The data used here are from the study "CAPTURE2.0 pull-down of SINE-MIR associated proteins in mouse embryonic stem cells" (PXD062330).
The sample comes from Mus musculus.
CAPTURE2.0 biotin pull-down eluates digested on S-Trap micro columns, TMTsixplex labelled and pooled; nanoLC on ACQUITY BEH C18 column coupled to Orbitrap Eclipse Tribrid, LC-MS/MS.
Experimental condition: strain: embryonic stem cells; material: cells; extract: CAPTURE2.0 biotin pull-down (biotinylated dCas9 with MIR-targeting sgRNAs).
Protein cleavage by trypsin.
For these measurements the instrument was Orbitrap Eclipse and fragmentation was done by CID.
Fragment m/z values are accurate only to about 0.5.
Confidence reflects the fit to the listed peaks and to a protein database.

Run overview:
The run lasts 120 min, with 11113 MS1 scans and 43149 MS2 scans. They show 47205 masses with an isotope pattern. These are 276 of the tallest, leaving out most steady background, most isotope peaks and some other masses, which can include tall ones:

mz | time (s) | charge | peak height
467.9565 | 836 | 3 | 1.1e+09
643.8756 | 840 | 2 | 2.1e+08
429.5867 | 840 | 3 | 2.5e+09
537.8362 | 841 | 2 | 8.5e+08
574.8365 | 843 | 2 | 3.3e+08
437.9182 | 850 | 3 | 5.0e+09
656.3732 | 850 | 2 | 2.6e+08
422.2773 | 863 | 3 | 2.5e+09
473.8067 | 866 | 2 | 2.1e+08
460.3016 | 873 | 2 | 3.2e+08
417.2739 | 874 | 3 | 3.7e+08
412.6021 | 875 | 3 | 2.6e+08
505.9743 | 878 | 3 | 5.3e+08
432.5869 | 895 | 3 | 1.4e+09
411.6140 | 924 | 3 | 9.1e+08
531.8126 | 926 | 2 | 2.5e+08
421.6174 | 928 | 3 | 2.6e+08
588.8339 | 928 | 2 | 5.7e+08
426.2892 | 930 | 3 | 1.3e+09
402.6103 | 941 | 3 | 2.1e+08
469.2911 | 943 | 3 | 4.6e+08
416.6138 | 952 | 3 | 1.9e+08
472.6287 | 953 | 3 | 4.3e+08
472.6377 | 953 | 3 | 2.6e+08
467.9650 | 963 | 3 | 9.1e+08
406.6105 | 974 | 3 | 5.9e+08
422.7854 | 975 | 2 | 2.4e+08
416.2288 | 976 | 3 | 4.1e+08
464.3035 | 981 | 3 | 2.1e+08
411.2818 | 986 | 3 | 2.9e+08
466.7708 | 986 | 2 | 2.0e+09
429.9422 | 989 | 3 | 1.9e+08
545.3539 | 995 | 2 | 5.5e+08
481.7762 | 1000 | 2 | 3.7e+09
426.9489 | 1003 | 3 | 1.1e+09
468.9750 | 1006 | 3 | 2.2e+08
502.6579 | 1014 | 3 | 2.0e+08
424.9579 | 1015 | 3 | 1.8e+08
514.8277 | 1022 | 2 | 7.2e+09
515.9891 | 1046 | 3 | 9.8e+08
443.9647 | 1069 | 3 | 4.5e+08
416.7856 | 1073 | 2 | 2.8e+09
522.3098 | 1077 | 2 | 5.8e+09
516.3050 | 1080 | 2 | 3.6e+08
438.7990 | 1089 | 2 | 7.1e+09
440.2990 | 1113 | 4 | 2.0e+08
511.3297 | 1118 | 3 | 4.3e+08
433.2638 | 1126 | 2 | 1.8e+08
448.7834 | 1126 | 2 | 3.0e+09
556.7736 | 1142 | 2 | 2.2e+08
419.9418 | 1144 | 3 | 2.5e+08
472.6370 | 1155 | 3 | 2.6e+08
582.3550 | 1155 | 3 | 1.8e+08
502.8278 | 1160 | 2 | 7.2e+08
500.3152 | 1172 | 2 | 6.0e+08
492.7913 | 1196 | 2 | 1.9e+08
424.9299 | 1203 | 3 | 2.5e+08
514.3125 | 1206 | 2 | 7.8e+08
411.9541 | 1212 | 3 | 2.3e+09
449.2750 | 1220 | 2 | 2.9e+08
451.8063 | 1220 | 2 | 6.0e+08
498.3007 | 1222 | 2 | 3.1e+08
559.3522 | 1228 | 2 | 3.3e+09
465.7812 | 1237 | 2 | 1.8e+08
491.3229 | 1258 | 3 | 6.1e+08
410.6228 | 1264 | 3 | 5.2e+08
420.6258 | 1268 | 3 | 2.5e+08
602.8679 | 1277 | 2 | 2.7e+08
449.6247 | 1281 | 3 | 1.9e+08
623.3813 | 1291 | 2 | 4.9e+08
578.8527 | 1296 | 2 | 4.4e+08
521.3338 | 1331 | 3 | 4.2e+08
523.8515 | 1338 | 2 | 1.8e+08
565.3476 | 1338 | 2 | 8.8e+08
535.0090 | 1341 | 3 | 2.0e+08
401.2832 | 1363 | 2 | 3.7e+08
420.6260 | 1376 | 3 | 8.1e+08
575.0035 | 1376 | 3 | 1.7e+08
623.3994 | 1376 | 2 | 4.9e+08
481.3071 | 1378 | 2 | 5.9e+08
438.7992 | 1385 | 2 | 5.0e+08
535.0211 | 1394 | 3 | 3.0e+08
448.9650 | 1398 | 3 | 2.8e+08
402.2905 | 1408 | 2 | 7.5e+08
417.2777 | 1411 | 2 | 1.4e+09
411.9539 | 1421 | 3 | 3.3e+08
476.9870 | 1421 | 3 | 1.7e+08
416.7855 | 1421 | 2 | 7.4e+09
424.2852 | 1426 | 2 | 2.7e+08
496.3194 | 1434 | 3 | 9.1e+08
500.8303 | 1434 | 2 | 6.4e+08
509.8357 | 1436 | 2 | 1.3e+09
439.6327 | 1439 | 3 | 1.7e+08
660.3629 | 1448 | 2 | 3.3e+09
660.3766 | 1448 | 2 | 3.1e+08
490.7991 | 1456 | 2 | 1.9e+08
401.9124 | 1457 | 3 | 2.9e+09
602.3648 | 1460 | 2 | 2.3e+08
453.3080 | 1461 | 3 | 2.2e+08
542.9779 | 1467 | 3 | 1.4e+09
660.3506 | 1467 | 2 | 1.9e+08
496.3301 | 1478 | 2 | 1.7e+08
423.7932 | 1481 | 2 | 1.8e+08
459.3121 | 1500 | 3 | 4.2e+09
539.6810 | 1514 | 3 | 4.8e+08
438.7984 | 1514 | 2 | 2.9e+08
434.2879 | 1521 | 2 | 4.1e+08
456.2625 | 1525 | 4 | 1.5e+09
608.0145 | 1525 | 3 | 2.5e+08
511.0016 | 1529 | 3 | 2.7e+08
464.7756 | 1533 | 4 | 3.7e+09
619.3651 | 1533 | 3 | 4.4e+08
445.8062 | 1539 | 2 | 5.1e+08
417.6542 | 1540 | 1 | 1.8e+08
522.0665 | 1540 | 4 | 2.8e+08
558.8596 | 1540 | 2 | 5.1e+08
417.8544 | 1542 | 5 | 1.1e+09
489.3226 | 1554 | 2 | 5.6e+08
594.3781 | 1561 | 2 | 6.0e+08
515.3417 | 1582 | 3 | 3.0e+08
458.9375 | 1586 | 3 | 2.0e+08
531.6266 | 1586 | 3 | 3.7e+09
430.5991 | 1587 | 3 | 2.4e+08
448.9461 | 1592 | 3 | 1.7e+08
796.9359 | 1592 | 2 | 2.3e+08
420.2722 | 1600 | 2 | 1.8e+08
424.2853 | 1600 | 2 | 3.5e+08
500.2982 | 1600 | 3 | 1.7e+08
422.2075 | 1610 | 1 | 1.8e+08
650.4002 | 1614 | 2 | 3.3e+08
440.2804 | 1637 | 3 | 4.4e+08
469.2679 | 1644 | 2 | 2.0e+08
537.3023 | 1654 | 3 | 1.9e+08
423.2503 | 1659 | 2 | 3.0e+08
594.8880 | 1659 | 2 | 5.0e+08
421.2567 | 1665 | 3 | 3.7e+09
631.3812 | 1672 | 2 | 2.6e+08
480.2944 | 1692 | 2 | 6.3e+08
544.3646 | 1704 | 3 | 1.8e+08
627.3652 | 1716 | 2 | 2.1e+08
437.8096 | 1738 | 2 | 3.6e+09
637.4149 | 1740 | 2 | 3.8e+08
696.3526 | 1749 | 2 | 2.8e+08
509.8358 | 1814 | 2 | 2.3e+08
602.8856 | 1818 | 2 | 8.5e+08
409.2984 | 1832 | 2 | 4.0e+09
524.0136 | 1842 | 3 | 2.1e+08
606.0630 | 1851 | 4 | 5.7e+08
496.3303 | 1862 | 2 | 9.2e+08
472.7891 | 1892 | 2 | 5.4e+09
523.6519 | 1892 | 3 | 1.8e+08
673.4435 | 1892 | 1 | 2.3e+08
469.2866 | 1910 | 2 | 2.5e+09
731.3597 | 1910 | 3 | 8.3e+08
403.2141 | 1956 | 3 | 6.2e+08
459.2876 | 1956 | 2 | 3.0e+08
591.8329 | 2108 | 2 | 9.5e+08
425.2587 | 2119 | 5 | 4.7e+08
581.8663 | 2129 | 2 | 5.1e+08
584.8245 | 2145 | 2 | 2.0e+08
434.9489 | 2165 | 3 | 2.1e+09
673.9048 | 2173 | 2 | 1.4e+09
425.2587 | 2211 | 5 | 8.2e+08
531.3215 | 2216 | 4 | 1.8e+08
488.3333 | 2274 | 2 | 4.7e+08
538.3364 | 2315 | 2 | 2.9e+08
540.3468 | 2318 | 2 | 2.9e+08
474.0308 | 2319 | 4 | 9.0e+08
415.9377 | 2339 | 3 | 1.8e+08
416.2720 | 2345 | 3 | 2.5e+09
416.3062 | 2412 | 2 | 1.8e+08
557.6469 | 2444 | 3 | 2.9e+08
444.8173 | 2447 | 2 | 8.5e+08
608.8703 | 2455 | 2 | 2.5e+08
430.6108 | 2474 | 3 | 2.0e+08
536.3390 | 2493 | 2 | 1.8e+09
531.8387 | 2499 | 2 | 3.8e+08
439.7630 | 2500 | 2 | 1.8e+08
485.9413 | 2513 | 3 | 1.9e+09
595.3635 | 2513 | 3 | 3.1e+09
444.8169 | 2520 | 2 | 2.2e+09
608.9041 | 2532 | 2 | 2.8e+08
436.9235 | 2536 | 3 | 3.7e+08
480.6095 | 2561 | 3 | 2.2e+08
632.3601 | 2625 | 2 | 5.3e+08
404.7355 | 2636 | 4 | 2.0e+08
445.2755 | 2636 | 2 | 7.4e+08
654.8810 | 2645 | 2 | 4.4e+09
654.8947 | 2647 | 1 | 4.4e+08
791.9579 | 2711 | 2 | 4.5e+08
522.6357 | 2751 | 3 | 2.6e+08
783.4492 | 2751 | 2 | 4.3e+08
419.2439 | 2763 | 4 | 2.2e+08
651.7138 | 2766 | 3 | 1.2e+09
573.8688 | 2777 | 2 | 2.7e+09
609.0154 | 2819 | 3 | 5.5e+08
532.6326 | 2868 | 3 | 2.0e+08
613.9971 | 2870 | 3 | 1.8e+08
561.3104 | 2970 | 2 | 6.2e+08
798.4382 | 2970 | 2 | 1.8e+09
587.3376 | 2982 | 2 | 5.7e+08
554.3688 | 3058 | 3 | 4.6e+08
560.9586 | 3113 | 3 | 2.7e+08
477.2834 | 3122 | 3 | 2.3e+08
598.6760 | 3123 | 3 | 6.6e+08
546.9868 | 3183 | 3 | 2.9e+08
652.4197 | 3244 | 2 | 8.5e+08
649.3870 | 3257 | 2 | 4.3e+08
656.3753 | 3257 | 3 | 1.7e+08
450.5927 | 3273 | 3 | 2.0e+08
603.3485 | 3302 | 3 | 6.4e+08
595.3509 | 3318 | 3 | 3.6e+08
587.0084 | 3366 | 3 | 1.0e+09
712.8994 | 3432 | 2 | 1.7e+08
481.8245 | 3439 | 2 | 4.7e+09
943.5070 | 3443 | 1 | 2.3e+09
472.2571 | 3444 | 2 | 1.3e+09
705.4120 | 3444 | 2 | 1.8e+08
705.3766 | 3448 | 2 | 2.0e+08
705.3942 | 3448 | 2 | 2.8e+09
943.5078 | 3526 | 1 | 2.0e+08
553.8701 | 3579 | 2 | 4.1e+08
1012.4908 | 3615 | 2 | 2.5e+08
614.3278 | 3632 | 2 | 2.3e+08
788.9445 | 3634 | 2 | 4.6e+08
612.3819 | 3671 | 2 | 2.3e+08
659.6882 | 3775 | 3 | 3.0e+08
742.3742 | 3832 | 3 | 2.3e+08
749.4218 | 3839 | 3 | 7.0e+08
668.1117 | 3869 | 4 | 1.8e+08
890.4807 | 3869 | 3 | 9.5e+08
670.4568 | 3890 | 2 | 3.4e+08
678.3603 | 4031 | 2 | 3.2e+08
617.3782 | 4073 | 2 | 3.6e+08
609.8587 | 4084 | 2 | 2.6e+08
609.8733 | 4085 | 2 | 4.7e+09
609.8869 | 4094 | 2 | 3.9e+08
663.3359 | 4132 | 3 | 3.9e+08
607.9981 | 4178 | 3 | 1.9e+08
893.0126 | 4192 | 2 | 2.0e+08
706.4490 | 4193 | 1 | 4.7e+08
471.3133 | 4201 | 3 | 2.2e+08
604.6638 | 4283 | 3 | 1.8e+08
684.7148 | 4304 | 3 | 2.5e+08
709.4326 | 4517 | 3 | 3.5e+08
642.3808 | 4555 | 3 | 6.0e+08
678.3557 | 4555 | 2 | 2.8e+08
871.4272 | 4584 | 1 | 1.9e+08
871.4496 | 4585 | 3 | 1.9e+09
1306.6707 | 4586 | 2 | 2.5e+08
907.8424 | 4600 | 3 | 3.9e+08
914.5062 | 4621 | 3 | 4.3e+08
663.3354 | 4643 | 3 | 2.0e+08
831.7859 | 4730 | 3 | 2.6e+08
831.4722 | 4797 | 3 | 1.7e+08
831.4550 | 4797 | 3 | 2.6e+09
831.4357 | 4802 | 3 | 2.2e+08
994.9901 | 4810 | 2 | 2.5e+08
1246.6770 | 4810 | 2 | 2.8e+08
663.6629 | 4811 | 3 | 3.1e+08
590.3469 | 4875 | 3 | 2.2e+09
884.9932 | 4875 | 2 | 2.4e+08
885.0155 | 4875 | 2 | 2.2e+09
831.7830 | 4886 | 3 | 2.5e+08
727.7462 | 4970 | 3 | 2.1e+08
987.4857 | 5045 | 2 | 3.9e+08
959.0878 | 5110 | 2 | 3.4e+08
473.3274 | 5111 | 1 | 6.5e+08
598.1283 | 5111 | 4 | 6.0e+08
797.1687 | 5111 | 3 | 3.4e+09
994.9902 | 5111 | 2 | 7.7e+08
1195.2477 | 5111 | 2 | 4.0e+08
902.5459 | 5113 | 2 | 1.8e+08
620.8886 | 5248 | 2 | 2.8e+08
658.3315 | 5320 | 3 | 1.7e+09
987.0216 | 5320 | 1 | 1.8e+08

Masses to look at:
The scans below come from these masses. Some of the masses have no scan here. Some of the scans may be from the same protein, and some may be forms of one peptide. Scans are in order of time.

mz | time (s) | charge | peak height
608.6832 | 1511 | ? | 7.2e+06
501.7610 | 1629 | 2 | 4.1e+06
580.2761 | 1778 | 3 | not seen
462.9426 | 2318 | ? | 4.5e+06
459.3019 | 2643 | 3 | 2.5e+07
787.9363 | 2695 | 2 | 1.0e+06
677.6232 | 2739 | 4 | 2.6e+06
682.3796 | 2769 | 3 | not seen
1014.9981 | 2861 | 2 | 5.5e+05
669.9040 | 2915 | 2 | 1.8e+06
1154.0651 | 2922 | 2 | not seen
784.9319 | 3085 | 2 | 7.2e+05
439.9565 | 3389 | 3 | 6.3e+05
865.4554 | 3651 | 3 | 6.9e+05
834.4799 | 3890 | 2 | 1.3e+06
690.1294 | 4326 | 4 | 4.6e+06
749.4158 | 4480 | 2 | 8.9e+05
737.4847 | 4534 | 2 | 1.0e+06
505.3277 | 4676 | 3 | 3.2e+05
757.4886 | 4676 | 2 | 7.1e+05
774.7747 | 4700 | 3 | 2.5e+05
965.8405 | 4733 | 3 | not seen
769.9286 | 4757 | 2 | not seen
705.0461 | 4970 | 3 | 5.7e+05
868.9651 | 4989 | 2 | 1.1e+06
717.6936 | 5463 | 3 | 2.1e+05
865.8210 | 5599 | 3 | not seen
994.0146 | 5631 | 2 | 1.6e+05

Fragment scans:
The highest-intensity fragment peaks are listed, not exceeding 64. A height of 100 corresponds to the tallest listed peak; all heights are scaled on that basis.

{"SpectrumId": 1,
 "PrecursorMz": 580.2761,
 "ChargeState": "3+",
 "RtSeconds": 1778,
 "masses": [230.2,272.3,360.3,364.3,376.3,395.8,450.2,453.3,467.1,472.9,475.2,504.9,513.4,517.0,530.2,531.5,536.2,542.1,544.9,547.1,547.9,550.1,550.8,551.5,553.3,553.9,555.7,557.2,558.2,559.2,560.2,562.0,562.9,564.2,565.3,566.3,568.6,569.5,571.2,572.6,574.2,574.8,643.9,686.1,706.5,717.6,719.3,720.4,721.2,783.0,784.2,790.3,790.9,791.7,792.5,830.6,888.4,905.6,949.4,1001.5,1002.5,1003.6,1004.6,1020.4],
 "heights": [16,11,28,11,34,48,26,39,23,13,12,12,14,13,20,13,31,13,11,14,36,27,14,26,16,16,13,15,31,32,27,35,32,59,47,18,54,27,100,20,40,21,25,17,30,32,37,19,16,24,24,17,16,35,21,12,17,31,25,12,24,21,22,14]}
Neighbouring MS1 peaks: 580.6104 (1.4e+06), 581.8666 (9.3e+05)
Match: (+229.16)-GYQQQDAHEFMR, almost certain, 99%
From: Ubiquitin carboxyl-terminal hydrolase 3 (Usp3, Q91W36)
Ions assigned:
395.8  y6++
453.3  y3+
719.3  y5+
717.6  b10++
905.6  y7+
706.5  b4+
360.3  y5++
450.2  b2+
643.9  b9++
949.4  b6+
783.0  b11++
720.4  y5+ 13C
790.3  y6+
1020.4  b7+
475.2  b6++

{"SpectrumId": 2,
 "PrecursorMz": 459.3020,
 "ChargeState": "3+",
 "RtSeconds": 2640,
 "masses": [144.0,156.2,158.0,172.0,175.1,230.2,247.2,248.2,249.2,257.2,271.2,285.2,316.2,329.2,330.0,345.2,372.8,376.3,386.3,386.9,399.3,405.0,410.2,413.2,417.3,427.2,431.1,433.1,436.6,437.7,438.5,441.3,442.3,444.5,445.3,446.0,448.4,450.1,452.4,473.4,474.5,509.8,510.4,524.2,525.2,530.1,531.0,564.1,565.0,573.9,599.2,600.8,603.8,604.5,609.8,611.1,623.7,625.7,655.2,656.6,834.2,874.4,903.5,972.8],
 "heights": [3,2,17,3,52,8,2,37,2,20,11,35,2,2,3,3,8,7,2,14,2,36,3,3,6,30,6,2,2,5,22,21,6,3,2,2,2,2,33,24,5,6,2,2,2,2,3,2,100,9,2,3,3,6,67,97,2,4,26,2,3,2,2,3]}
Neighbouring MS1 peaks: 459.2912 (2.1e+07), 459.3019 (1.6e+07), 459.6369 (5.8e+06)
Match: (+229.16)-RRLFTPK(+229.16), highly likely, 90%
From: Coiled-coil domain-containing protein 177 (Ccdc177, Q3UHB8)
Ions assigned:
452.4  b5++
655.2  b3+
473.4  y2+
376.3  y1+
474.5  y2+ 13C
524.2  b2-H2O+
386.3  b1+
903.5  b5+

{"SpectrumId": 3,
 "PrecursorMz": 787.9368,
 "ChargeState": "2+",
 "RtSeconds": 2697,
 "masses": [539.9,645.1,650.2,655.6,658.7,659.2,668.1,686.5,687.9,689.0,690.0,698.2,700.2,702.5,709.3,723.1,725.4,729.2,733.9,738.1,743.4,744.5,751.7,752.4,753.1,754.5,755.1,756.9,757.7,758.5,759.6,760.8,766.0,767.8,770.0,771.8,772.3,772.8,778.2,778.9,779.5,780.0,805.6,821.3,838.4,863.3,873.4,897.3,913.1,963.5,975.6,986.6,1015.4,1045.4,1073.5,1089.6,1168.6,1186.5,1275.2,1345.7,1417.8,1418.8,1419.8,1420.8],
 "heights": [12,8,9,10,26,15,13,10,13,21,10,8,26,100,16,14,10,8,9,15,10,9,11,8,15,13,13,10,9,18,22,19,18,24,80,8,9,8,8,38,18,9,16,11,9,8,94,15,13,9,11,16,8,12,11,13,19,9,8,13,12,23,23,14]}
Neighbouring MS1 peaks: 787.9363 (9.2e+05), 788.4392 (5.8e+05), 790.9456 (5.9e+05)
Match: (+229.16)-AGQNSADISITLR, almost certain, 99%
From: Structural maintenance of chromosomes protein 6 (Smc6, Q924W5)
Ions assigned:
702.5  y6+
873.4  b7+
778.9  prec-H2O++
1168.6  b10-H2O+
758.5  b6+
986.6  b8+
1089.6  y10+
1073.5  b9+
975.6  y9+
1186.5  b10+

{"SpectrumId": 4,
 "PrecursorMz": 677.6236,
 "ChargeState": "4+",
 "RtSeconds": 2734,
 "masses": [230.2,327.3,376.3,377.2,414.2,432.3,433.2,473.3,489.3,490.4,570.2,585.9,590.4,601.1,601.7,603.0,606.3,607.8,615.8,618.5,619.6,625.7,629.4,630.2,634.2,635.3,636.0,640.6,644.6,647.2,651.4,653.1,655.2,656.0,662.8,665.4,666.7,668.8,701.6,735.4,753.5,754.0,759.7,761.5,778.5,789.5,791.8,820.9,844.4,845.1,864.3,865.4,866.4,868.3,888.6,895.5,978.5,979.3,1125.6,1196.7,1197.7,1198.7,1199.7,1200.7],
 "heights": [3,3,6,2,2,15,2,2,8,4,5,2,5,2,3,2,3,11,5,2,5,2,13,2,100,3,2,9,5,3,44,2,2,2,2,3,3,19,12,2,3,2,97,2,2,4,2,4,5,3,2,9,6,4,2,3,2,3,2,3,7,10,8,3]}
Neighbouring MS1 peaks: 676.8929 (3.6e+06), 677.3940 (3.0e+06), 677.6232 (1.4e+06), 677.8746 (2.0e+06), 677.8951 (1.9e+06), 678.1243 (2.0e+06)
Match: no peptide assigned

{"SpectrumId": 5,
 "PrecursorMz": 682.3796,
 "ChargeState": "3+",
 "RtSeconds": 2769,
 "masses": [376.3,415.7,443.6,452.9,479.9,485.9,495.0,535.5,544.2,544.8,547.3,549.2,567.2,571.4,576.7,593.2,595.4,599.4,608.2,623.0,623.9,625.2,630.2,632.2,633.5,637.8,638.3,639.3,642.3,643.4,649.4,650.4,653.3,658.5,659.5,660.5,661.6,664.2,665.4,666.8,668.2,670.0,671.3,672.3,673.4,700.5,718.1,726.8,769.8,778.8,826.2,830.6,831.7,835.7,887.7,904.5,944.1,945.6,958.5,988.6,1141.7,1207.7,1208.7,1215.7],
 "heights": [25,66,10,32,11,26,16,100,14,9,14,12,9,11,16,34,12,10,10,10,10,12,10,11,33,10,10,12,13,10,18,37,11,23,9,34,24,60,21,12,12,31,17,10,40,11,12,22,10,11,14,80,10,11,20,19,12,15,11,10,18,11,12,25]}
Match: (+229.16)-NETLSITVQPGEGNK(+229.16), highly likely, 90%
From: Structural maintenance of chromosomes protein 6 (Smc6, Q924W5)
Ions assigned:
535.5  b8-H2O++
830.6  y6+
415.7  y6++
376.3  y1+
1215.7  b9+
887.7  b6+
495.0  b7++
547.3  y3+
958.5  y7+
479.9  y7++
835.7  b14++
831.7  y6+ 13C
988.6  b7+

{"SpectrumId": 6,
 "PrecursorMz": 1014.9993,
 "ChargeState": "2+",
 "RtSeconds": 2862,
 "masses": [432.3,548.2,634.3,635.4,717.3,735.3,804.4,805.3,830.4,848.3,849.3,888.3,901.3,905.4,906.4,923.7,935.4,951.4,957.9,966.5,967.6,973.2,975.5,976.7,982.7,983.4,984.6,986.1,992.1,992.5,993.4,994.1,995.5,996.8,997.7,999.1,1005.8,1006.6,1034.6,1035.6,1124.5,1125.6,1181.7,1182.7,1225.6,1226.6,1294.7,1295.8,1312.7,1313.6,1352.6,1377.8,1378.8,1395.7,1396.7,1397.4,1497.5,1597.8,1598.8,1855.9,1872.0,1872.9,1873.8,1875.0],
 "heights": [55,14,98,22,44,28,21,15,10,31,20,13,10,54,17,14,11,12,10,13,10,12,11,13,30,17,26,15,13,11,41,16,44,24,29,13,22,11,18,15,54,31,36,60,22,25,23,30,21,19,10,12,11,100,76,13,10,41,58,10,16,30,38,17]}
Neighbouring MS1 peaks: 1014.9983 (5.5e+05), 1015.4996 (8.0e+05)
Match: (+229.16)-SDSDTLFETSPSSVATR, almost certain, 99%
From: DNA (cytosine-5)-methyltransferase (Dnmt1, Q3UHZ3)
Ions assigned:
1395.7  y13+
634.3  b4+
1396.7  y13+ 13C
432.3  b2+
1124.5  b8+
905.4  y9+
995.5  b7+
717.3  y7+ or b5-H2O+
1597.8  y15+
1181.7  y11+
848.3  b6+
1125.6  b8+ 13C
735.3  b5+
1294.7  y12+
635.4  b4+ 13C
1005.8  prec-H2O++
1225.6  b9+
1312.7  b10+
804.4  y8+
849.3  b6+ 13C
1313.6  b10+ 13C
1034.6  y10+
906.4  y9+ 13C
1035.6  y10+ 13C
888.3  y9-NH3+
830.4  b6-H2O+

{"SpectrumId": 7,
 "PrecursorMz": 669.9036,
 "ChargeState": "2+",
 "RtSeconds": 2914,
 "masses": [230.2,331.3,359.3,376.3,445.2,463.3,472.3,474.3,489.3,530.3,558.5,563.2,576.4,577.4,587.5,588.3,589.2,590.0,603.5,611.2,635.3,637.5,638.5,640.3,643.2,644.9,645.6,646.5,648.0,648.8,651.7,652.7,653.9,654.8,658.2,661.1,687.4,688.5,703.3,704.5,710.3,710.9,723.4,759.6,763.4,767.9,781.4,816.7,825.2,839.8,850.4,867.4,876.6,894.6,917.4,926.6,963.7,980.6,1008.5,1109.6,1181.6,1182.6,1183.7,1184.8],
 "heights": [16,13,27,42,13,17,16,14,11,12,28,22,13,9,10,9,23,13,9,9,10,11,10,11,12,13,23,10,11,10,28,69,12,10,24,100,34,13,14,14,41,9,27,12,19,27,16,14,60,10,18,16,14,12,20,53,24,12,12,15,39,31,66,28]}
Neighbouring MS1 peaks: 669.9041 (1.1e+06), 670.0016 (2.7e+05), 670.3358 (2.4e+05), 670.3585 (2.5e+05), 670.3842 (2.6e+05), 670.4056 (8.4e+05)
Match: (+229.16)-TNLEYLK(+229.16), almost certain, 99%
From: Structural maintenance of chromosomes protein 6 (Smc6, Q924W5)
Ions assigned:
661.1  prec-H2O++
652.7  y3+
376.3  y1+
687.4  b4+
558.5  b3+
359.3  y1-NH3+
963.7  b6+
850.4  b5+
781.4  y4+
331.3  b1+
445.2  b2+
688.5  b4+ 13C
1008.5  y6+
894.6  y5+
489.3  y2+

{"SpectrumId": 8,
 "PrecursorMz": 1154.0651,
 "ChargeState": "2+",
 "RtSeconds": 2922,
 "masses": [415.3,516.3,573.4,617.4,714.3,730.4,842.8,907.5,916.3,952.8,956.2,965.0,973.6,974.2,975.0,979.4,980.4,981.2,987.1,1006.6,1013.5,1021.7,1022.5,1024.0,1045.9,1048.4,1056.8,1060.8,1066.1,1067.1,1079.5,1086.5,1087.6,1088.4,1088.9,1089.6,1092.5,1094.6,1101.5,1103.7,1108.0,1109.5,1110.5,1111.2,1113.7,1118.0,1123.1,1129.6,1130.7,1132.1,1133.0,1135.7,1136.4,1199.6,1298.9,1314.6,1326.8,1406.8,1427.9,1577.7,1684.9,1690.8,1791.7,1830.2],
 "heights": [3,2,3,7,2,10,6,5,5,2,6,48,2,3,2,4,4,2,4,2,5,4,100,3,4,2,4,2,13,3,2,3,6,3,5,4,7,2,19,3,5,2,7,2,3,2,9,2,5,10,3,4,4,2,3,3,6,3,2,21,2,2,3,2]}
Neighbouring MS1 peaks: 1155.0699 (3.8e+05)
Match: (+229.16)-GQTTLPFRPVTQEEDDSAS, almost certain, 99%
From: Structural maintenance of chromosomes protein 6 (Smc6, Q924W5)
Ions assigned:
1022.5  b16++
965.0  b15++
1577.7  y14+
1101.5  b18++
1066.1  b17++
730.4  b5+
617.4  b4+
1326.8  b10+
1130.7  b8+
1113.7  b8-NH3+
415.3  b2+
1690.8  y15+
516.3  b3+
1684.9  b13+
1427.9  b11+

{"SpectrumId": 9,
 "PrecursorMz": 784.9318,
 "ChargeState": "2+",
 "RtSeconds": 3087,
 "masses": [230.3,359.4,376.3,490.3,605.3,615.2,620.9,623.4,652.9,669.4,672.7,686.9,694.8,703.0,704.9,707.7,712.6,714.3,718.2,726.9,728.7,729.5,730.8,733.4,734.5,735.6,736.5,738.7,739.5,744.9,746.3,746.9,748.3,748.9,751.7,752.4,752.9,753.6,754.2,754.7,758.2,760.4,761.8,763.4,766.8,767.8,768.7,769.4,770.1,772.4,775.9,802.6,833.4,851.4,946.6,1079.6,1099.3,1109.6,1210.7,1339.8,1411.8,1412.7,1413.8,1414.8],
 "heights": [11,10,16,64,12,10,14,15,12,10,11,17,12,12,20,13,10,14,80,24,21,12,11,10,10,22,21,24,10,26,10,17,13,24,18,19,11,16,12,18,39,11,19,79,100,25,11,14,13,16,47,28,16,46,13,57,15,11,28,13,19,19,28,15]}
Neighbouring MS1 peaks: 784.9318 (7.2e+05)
Match: (+229.16)-ETYLDLDNK(+229.16), almost certain, 99%
From: Structural maintenance of chromosomes protein 6 (Smc6, Q924W5)
Ions assigned:
718.2  y4+
490.3  y2+
1079.6  b7+
775.9  prec-H2O++
851.4  b5+
1210.7  y8+
833.4  y5+
376.3  y1+
623.4  b3+
946.6  y6+
605.3  y3+ or b3-H2O+
1109.6  y7+
359.4  b1+ or y1-NH3+

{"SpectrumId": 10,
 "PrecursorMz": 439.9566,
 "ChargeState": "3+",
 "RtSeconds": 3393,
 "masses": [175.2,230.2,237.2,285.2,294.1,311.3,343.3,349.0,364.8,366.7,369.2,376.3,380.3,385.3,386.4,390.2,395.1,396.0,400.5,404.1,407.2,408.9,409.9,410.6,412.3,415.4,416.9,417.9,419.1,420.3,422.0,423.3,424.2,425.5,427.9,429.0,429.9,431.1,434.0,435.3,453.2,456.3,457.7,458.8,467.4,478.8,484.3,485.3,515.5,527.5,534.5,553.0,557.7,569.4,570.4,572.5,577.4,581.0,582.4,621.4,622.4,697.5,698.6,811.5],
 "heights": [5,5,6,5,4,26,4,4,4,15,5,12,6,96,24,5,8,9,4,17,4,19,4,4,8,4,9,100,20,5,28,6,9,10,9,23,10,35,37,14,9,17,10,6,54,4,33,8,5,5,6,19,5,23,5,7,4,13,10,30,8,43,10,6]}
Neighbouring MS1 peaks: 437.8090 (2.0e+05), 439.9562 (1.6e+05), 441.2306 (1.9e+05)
Match: (+229.16)-LLLQHVPLR, almost certain, 99%
From: Testis-expressed protein 10 (Tex10, Q3URQ0)
Ions assigned:
417.9  b5++
385.3  y3+
467.4  b6++
697.5  b4+
434.0  prec-H2O+++
484.3  y4+
621.4  y5+
311.3  y5++
386.4  y3+ 13C
569.4  b3+
408.9  b5-H2O++
456.3  b2+
698.6  b4+ 13C
622.4  y5+ 13C
485.3  y4+ 13C
572.5  b8++
570.4  b3+ 13C
175.2  y1+
343.3  b1+

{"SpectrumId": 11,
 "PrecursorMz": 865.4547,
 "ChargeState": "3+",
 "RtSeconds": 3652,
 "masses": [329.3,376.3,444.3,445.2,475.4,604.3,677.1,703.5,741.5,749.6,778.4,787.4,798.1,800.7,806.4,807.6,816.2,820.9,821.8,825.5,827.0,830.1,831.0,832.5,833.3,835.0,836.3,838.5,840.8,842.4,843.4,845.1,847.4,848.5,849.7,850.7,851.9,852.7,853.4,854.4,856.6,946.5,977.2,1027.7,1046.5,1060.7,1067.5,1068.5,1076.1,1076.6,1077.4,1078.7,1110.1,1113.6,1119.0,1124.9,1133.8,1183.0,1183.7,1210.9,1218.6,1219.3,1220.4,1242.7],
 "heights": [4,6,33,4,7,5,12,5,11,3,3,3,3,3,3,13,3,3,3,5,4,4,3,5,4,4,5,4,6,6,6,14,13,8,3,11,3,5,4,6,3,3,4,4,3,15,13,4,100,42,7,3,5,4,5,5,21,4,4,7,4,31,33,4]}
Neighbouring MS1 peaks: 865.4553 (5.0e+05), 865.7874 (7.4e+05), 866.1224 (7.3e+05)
Match: (+229.16)-VDPTVENEETFMNRVEVK(+229.16), almost certain, 99%
From: Mortality factor 4-like protein 1 (Morf4l1, P60762)
Ions assigned:
1076.1  y16++
444.3  b2+
1133.8  y17++
1060.7  b16++
1067.5  y16-H2O++ or y16-NH3++
677.1  y9++
741.5  b5+ or y10++
475.4  y2+
376.3  y1+
1110.1  b17++
604.3  y3+
703.5  y4+
1242.7  b9+
1027.7  y15++
977.2  y14++
329.3  b1+
1113.6  b8+
445.2  b2+ 13C
946.5  b14++

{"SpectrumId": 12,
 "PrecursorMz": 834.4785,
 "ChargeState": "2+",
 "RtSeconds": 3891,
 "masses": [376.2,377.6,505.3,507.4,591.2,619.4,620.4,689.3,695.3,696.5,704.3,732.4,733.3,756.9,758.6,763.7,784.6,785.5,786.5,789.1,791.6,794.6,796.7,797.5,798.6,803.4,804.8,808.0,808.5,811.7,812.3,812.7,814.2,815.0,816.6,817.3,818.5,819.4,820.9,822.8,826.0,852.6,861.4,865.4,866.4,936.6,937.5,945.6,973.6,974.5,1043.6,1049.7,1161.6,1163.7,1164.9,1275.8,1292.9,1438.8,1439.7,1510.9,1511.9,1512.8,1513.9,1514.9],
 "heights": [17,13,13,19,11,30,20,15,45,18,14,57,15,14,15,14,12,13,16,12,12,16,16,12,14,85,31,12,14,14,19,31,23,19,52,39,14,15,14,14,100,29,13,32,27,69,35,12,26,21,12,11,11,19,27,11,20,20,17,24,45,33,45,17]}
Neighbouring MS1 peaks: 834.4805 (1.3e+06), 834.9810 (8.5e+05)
Match: (+229.16)-FQNIAGLSTMK(+229.16), almost certain, 99%
From: Structural maintenance of chromosomes protein 6 (Smc6, Q924W5)
Ions assigned:
803.4  b5+
936.6  y7+
732.4  b4+
695.3  y4+
937.5  y7+ 13C
865.4  y6+
619.4  b3+
973.6  b7+
507.4  y2+
1163.7  y9+
696.5  y4+ 13C
376.2  y1+
786.5  b5-NH3+
733.3  b4+ 13C
808.5  y5+
704.3  a4+
505.3  b2+
785.5  b5-H2O+
1043.6  b8-NH3+
1161.6  b9+
1049.7  y8+
591.2  a3+ or y3-NH3+

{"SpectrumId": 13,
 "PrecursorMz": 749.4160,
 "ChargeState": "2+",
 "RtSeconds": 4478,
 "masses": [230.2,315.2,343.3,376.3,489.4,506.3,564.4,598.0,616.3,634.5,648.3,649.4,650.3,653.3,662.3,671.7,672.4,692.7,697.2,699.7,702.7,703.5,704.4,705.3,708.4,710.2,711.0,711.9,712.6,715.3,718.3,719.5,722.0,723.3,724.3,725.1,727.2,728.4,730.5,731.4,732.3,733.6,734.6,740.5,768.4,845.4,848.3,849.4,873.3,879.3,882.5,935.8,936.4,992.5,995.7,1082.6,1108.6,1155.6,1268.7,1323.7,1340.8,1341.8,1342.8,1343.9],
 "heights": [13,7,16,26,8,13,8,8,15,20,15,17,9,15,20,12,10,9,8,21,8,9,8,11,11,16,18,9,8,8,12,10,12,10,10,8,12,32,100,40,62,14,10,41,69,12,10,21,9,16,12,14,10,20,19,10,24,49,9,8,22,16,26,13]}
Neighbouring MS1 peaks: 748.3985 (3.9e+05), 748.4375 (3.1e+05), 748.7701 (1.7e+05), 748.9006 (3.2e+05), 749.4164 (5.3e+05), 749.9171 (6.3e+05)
Match: (+229.16)-LYFDNLLSQR, almost certain, 99%
From: Structural maintenance of chromosomes protein 6 (Smc6, Q924W5)
Ions assigned:
730.5  y6+
768.4  b4+
1155.6  y9+
740.5  prec-H2O++
731.4  y6+ 13C
1108.6  b7+
992.5  y8+
995.7  b6+
343.3  b1+
653.3  b3+
616.3  y5+
506.3  b2+
882.5  b5+
845.4  y7+
1323.7  b9+
315.2  a1+

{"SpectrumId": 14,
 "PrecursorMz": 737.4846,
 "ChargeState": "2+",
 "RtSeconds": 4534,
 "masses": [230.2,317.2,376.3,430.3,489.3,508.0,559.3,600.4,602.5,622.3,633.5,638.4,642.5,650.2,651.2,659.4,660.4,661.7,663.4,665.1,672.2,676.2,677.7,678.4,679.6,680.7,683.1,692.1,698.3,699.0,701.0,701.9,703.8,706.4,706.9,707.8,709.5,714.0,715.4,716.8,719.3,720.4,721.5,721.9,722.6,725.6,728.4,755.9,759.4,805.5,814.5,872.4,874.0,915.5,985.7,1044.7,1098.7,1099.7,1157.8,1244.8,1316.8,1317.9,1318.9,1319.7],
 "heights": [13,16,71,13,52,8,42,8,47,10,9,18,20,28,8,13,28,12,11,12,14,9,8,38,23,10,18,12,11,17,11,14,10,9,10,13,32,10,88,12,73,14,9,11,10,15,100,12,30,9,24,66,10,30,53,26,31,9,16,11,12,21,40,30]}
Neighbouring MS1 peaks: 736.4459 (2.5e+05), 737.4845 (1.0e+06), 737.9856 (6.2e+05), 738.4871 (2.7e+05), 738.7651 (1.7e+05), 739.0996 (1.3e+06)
Match: (+229.16)-SIETVLLIK(+229.16), almost certain, 99%
From: Structural maintenance of chromosomes protein 6 (Smc6, Q924W5)
Ions assigned:
728.4  prec-H2O++
715.4  y4+
376.3  y1+
872.4  b6+
985.7  b7+
489.3  y2+
602.5  y3+
559.3  b3+
1098.7  b8+
915.5  y6+
759.4  b5+
660.4  b4+
1044.7  y7+
814.5  y5+
1157.8  y8+
317.2  b1+
430.3  b2+
1099.7  b8+ 13C

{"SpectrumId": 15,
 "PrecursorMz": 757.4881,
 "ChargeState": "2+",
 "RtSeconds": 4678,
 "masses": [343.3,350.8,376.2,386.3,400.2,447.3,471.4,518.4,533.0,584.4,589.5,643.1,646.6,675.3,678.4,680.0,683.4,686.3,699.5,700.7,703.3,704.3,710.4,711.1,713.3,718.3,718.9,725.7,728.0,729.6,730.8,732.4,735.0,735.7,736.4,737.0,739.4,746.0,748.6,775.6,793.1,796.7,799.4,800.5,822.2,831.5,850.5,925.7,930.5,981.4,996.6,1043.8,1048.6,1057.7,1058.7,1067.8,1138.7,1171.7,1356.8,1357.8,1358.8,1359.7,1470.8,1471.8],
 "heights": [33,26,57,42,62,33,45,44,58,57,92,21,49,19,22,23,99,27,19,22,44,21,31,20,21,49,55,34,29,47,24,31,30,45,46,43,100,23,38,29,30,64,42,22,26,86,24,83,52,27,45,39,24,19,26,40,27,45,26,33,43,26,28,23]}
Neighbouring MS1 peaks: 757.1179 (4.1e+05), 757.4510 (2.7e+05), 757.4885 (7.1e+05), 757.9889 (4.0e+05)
Match: (+229.16)-LQLVLEAAAK(+229.16), almost certain, 99%
From: Serine/Arginine-related protein 53 (Rsrc1, Q9DBU6)
Ions assigned:
683.4  b4+
589.5  y4+
831.5  y6+
925.7  b6+
796.7  b5+
376.2  y1+
584.4  b3+
930.5  y7+
718.3  y5+
996.6  b7+
1171.7  y9+
471.4  b2+
518.4  y3+
1067.8  b8+
1043.8  y8+
748.6  prec-H2O++
343.3  b1+
447.3  y2+
1138.7  b9+
350.8  y5-H2O++

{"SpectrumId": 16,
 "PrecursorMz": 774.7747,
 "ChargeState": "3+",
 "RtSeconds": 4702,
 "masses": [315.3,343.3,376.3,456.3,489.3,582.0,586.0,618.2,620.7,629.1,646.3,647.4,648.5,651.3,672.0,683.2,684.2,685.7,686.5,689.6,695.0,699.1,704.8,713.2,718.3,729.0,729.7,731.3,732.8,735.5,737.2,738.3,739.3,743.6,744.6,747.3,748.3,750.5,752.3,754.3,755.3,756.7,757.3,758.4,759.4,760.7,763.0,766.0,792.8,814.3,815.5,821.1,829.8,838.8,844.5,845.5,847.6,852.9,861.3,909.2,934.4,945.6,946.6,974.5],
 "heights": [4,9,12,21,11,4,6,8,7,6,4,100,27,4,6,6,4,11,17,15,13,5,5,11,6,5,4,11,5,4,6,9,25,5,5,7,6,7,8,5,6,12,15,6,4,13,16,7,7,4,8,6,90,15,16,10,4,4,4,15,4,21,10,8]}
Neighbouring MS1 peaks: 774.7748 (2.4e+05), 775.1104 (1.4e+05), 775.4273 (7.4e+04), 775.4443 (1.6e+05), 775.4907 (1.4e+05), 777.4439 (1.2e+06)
Match: (+229.16)-QFILLTPQSMSSLPSSK(+229.16), almost certain, 99%
From: Structural maintenance of chromosomes protein 6 (Smc6, Q924W5)
Ions assigned:
647.4  y4+
829.8  b13-H2O++
648.5  y4+ 13C
945.6  b6+
844.5  b5+
838.8  b13++
689.6  y11++
695.0  b10++
376.3  y1+
845.5  b5+ 13C
946.6  b6+ 13C
852.9  y14++
847.6  y6+

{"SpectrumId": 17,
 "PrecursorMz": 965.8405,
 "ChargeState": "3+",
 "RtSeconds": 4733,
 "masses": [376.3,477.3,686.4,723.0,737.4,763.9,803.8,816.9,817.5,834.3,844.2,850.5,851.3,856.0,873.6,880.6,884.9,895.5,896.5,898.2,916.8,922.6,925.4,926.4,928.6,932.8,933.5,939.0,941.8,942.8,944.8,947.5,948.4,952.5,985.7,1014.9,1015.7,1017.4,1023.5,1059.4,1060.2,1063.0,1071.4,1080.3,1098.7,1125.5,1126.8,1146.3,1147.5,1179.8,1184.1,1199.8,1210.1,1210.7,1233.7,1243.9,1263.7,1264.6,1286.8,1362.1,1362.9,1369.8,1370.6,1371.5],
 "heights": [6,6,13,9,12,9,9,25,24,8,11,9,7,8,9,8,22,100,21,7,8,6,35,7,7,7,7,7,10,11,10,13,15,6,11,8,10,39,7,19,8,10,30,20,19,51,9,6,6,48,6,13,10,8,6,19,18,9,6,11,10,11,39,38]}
Match: (+229.16)-ATQLEQMK(+229.16)EDYSYIMETK(+229.16), almost certain, 99%
From: Structural maintenance of chromosomes protein 6 (Smc6, Q924W5)
Ions assigned:
816.9  b10++
1080.3  b14++
1263.7  y8+
737.4  y4+
1063.0  y13++
1210.1  b16++
941.8  b12++
850.5  y5+
1264.6  y8+ 13C
1023.5  b13++
1184.1  y15++
376.3  y1+
477.3  y2+

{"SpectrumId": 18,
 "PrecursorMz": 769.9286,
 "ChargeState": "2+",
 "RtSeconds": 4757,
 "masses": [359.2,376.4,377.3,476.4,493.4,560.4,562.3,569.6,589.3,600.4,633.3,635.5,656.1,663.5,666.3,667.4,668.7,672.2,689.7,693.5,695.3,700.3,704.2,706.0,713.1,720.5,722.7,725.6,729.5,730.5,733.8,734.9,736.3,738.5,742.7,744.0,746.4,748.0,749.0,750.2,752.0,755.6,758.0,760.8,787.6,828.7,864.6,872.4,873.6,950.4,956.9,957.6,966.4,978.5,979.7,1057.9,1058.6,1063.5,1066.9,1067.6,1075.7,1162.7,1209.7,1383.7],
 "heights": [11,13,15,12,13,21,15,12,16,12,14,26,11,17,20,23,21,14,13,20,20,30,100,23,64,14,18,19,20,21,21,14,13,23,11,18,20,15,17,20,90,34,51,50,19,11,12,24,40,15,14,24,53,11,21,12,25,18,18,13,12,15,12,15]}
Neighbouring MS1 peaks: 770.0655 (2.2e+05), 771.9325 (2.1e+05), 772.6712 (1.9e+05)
Match: (+229.16)-FVIFNELSNAR, highly likely, 90%
From: Integrator complex subunit 1 (Ints1, Q6P4S8)
Ions assigned:
760.8  prec-H2O++
979.7  b6+
560.4  y5+
1063.5  y9+
589.3  b3+
950.4  y8+
377.3  b1+
1162.7  y10+
736.3  b4+
476.4  b2+
1075.7  b7-NH3+

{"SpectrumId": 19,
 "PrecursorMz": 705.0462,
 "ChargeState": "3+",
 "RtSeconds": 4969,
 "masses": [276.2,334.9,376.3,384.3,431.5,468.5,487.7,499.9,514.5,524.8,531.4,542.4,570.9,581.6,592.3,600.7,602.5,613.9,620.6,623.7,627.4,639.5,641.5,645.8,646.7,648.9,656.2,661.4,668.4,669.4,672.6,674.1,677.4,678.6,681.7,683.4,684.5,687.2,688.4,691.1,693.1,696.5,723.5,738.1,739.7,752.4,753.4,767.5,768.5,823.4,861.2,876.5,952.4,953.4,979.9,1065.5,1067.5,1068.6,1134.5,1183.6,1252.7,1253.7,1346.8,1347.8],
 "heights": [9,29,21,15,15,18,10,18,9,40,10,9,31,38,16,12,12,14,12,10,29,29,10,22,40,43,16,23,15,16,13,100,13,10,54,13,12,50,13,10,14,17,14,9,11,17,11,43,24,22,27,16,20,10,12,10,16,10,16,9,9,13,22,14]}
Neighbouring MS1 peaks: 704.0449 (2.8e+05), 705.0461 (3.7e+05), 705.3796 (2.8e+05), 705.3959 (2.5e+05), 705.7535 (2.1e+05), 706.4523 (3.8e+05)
Match: (+229.16)-FGPHVPALLEAIDDAYR, almost certain, 99%
From: Structural maintenance of chromosomes protein 6 (Smc6, Q924W5)
Ions assigned:
674.1  y12++
681.7  b11++
767.5  b5+
524.8  b8++
581.6  b9++
334.9  b4++
768.5  b5+ 13C
1346.8  y12+
645.8  b10++
823.4  y7+
952.4  y8+
752.4  y6+
668.4  b4+
384.3  b5++
723.5  y13++
1347.8  y12+ 13C
672.6  b11-H2O++
953.4  y8+ 13C
1065.5  y9+
531.4  b3+
738.1  b12++

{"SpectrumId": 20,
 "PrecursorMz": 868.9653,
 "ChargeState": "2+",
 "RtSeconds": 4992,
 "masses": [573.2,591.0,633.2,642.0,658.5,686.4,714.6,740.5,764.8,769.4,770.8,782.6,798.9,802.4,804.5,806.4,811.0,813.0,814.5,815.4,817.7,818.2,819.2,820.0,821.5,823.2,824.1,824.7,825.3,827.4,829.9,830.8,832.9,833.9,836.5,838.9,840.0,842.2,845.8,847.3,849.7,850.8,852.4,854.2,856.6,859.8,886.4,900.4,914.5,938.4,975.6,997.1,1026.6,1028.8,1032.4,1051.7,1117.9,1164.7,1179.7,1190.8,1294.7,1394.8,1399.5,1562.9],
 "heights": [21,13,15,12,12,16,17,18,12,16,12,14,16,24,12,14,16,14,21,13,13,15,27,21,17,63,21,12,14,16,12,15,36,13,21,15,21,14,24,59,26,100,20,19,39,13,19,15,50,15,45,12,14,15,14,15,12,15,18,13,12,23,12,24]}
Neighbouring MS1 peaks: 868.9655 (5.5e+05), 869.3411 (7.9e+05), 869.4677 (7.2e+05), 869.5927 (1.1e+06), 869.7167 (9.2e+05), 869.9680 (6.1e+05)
Match: (+229.16)-LTELLDLYQEDR, almost certain, 99%
From: Protein virilizer homolog (Virma, A2AIV2)
Ions assigned:
823.2  y6+
914.5  b6+
1562.9  b11+
1394.8  y11+
573.2  b3+
824.1  y6+ 13C
686.4  b4+
938.4  y7+
1164.7  y9+
1190.8  b8+
859.8  prec-H2O++
658.5  a4+

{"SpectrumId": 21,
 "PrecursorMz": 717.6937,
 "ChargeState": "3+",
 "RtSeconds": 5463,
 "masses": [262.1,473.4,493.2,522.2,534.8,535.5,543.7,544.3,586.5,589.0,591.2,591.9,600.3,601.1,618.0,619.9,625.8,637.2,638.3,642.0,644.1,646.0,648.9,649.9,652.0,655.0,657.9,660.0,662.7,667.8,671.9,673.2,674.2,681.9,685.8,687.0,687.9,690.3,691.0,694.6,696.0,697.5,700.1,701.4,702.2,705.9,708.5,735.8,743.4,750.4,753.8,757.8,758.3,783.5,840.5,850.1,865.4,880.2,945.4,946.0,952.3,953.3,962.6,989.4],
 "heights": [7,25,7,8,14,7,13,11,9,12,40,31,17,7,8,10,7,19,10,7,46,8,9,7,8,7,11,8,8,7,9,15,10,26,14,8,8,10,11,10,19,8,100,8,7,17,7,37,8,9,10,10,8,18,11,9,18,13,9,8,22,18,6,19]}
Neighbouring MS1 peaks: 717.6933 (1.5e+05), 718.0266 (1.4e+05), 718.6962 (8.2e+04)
Match: (+229.16)-AVEDVLETLSDIDEMSR, highly likely, 90%
From: Integrator complex subunit 1 (Ints1, Q6P4S8)
Ions assigned:
644.1  b10++
591.2  b9-H2O++
952.3  y8+
637.2  y5+
865.4  y7+
600.3  b9++
534.8  b8-H2O++
880.2  b14++
543.7  b8++
638.3  y5+ 13C
757.8  b12++
945.4  b15++
750.4  y6+
522.2  y4+
701.4  b11++
743.4  b5+
262.1  y2+

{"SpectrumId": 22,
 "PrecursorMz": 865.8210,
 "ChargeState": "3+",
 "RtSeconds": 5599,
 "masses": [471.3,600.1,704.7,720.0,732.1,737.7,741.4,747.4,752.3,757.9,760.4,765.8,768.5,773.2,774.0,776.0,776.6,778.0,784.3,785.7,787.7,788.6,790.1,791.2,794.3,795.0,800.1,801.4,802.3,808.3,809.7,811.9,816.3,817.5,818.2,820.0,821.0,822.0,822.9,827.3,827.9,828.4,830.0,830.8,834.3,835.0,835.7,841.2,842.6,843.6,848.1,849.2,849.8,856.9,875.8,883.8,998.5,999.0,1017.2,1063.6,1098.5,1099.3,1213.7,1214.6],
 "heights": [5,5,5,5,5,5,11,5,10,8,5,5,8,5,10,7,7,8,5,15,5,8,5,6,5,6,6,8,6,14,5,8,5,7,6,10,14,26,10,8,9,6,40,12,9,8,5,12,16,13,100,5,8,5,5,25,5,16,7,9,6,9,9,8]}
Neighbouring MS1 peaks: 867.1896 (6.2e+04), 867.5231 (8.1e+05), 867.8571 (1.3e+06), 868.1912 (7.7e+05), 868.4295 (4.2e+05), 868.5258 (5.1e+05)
Match: (+229.16)-VGAGNLPDFLPFLLAQIEAQPR, highly likely, 90%
From: Cullin-associated NEDD8-dissociated protein 2 (Cand2, Q6ZQ73)
Ions assigned:
822.0  y14++
999.0  b17++
842.6  b14++
841.2  y7+
741.4  b6+
1213.7  b10+
1214.6  b10+ 13C
471.3  y4+
600.1  y5+

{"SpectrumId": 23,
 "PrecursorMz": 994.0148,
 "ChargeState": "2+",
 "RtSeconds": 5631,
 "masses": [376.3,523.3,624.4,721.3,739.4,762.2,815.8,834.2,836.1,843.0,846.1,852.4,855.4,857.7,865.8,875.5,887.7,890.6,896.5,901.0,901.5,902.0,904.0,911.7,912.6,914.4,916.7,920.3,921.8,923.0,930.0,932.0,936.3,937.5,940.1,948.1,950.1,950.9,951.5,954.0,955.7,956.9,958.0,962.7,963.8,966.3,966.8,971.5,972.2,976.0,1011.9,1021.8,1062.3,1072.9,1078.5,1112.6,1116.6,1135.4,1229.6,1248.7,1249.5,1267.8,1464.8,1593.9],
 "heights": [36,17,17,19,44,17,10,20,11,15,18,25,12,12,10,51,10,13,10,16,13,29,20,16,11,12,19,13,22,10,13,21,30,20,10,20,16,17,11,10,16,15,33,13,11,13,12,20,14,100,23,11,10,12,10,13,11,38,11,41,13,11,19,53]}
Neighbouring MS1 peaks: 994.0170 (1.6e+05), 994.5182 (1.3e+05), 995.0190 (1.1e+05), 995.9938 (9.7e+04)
Match: (+42.01)-AVDSSMELLFLDTFK(+229.16), almost certain, 99%
From: Protein virilizer homolog (Virma, A2AIV2)
Ions assigned:
1593.9  b14-H2O+
875.5  b8+
739.4  y4+
1248.7  b11+
1135.4  b10+
376.3  y1+
852.4  y5+
1464.8  b13+
721.3  y4-H2O+
624.4  y3+
523.3  y2+
762.2  b7+
1112.6  y7+
1249.5  b11+ 13C

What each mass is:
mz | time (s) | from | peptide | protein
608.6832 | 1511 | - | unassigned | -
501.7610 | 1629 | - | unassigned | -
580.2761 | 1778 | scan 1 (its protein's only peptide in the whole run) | (+229.16)-GYQQQDAHEFMR | Usp3 (rests on one peptide)
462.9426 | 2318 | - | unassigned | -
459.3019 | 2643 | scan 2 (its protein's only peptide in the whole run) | (+229.16)-RRLFTPK(+229.16) | Ccdc177 (rests on one peptide)
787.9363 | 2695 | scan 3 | (+229.16)-AGQNSADISITLR | Smc6
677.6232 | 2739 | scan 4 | unassigned | -
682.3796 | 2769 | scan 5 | (+229.16)-NETLSITVQPGEGNK(+229.16) | Smc6
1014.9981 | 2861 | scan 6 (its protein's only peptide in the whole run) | (+229.16)-SDSDTLFETSPSSVATR | Dnmt1 (rests on one peptide)
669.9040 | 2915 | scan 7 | (+229.16)-TNLEYLK(+229.16) | Smc6
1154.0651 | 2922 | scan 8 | (+229.16)-GQTTLPFRPVTQEEDDSAS | Smc6
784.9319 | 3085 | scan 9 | (+229.16)-ETYLDLDNK(+229.16) | Smc6
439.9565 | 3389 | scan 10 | (+229.16)-LLLQHVPLR | Tex10
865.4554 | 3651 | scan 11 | (+229.16)-VDPTVENEETFMNRVEVK(+229.16) | Morf4l1
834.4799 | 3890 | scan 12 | (+229.16)-FQNIAGLSTMK(+229.16) | Smc6
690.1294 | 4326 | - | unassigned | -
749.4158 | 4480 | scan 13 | (+229.16)-LYFDNLLSQR | Smc6
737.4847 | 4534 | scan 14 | (+229.16)-SIETVLLIK(+229.16) | Smc6
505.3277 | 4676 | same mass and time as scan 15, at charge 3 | (+229.16)-LQLVLEAAAK(+229.16) | Rsrc1
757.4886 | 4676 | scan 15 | (+229.16)-LQLVLEAAAK(+229.16) | Rsrc1
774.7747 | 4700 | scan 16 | (+229.16)-QFILLTPQSMSSLPSSK(+229.16) | Smc6
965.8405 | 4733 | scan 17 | (+229.16)-ATQLEQMK(+229.16)EDYSYIMETK(+229.16) | Smc6
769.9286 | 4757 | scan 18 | (+229.16)-FVIFNELSNAR | Ints1
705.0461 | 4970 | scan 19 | (+229.16)-FGPHVPALLEAIDDAYR | Smc6
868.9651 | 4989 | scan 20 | (+229.16)-LTELLDLYQEDR | Virma
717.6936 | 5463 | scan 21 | (+229.16)-AVEDVLETLSDIDEMSR | Ints1
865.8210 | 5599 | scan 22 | (+229.16)-VGAGNLPDFLPFLLAQIEAQPR | Cand2
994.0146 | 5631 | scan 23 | (+42.01)-AVDSSMELLFLDTFK(+229.16) | Virma

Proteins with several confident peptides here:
- Scans 3, 5, 7, 8, 9, 12, 13, 14, 16, 17 and 19: 11 peptides of Structural maintenance of chromosomes protein 6 (Smc6, Q924W5). These scans cover residues 118-130, 219-236, 264-281, 486-502, 613-621, 906-914, 949-958, 970-984, 1050-1066 and 1079-1097 of its 1097 residues.
- Scans 18 and 21: 2 peptides of Integrator complex subunit 1 (Ints1, Q6P4S8). These scans cover residues 446-456 and 2064-2080 of its 2195 residues.
- Scans 20 and 23: 2 peptides of Protein virilizer homolog (Virma, A2AIV2). These scans cover residues 2-16 and 385-396 of its 1811 residues.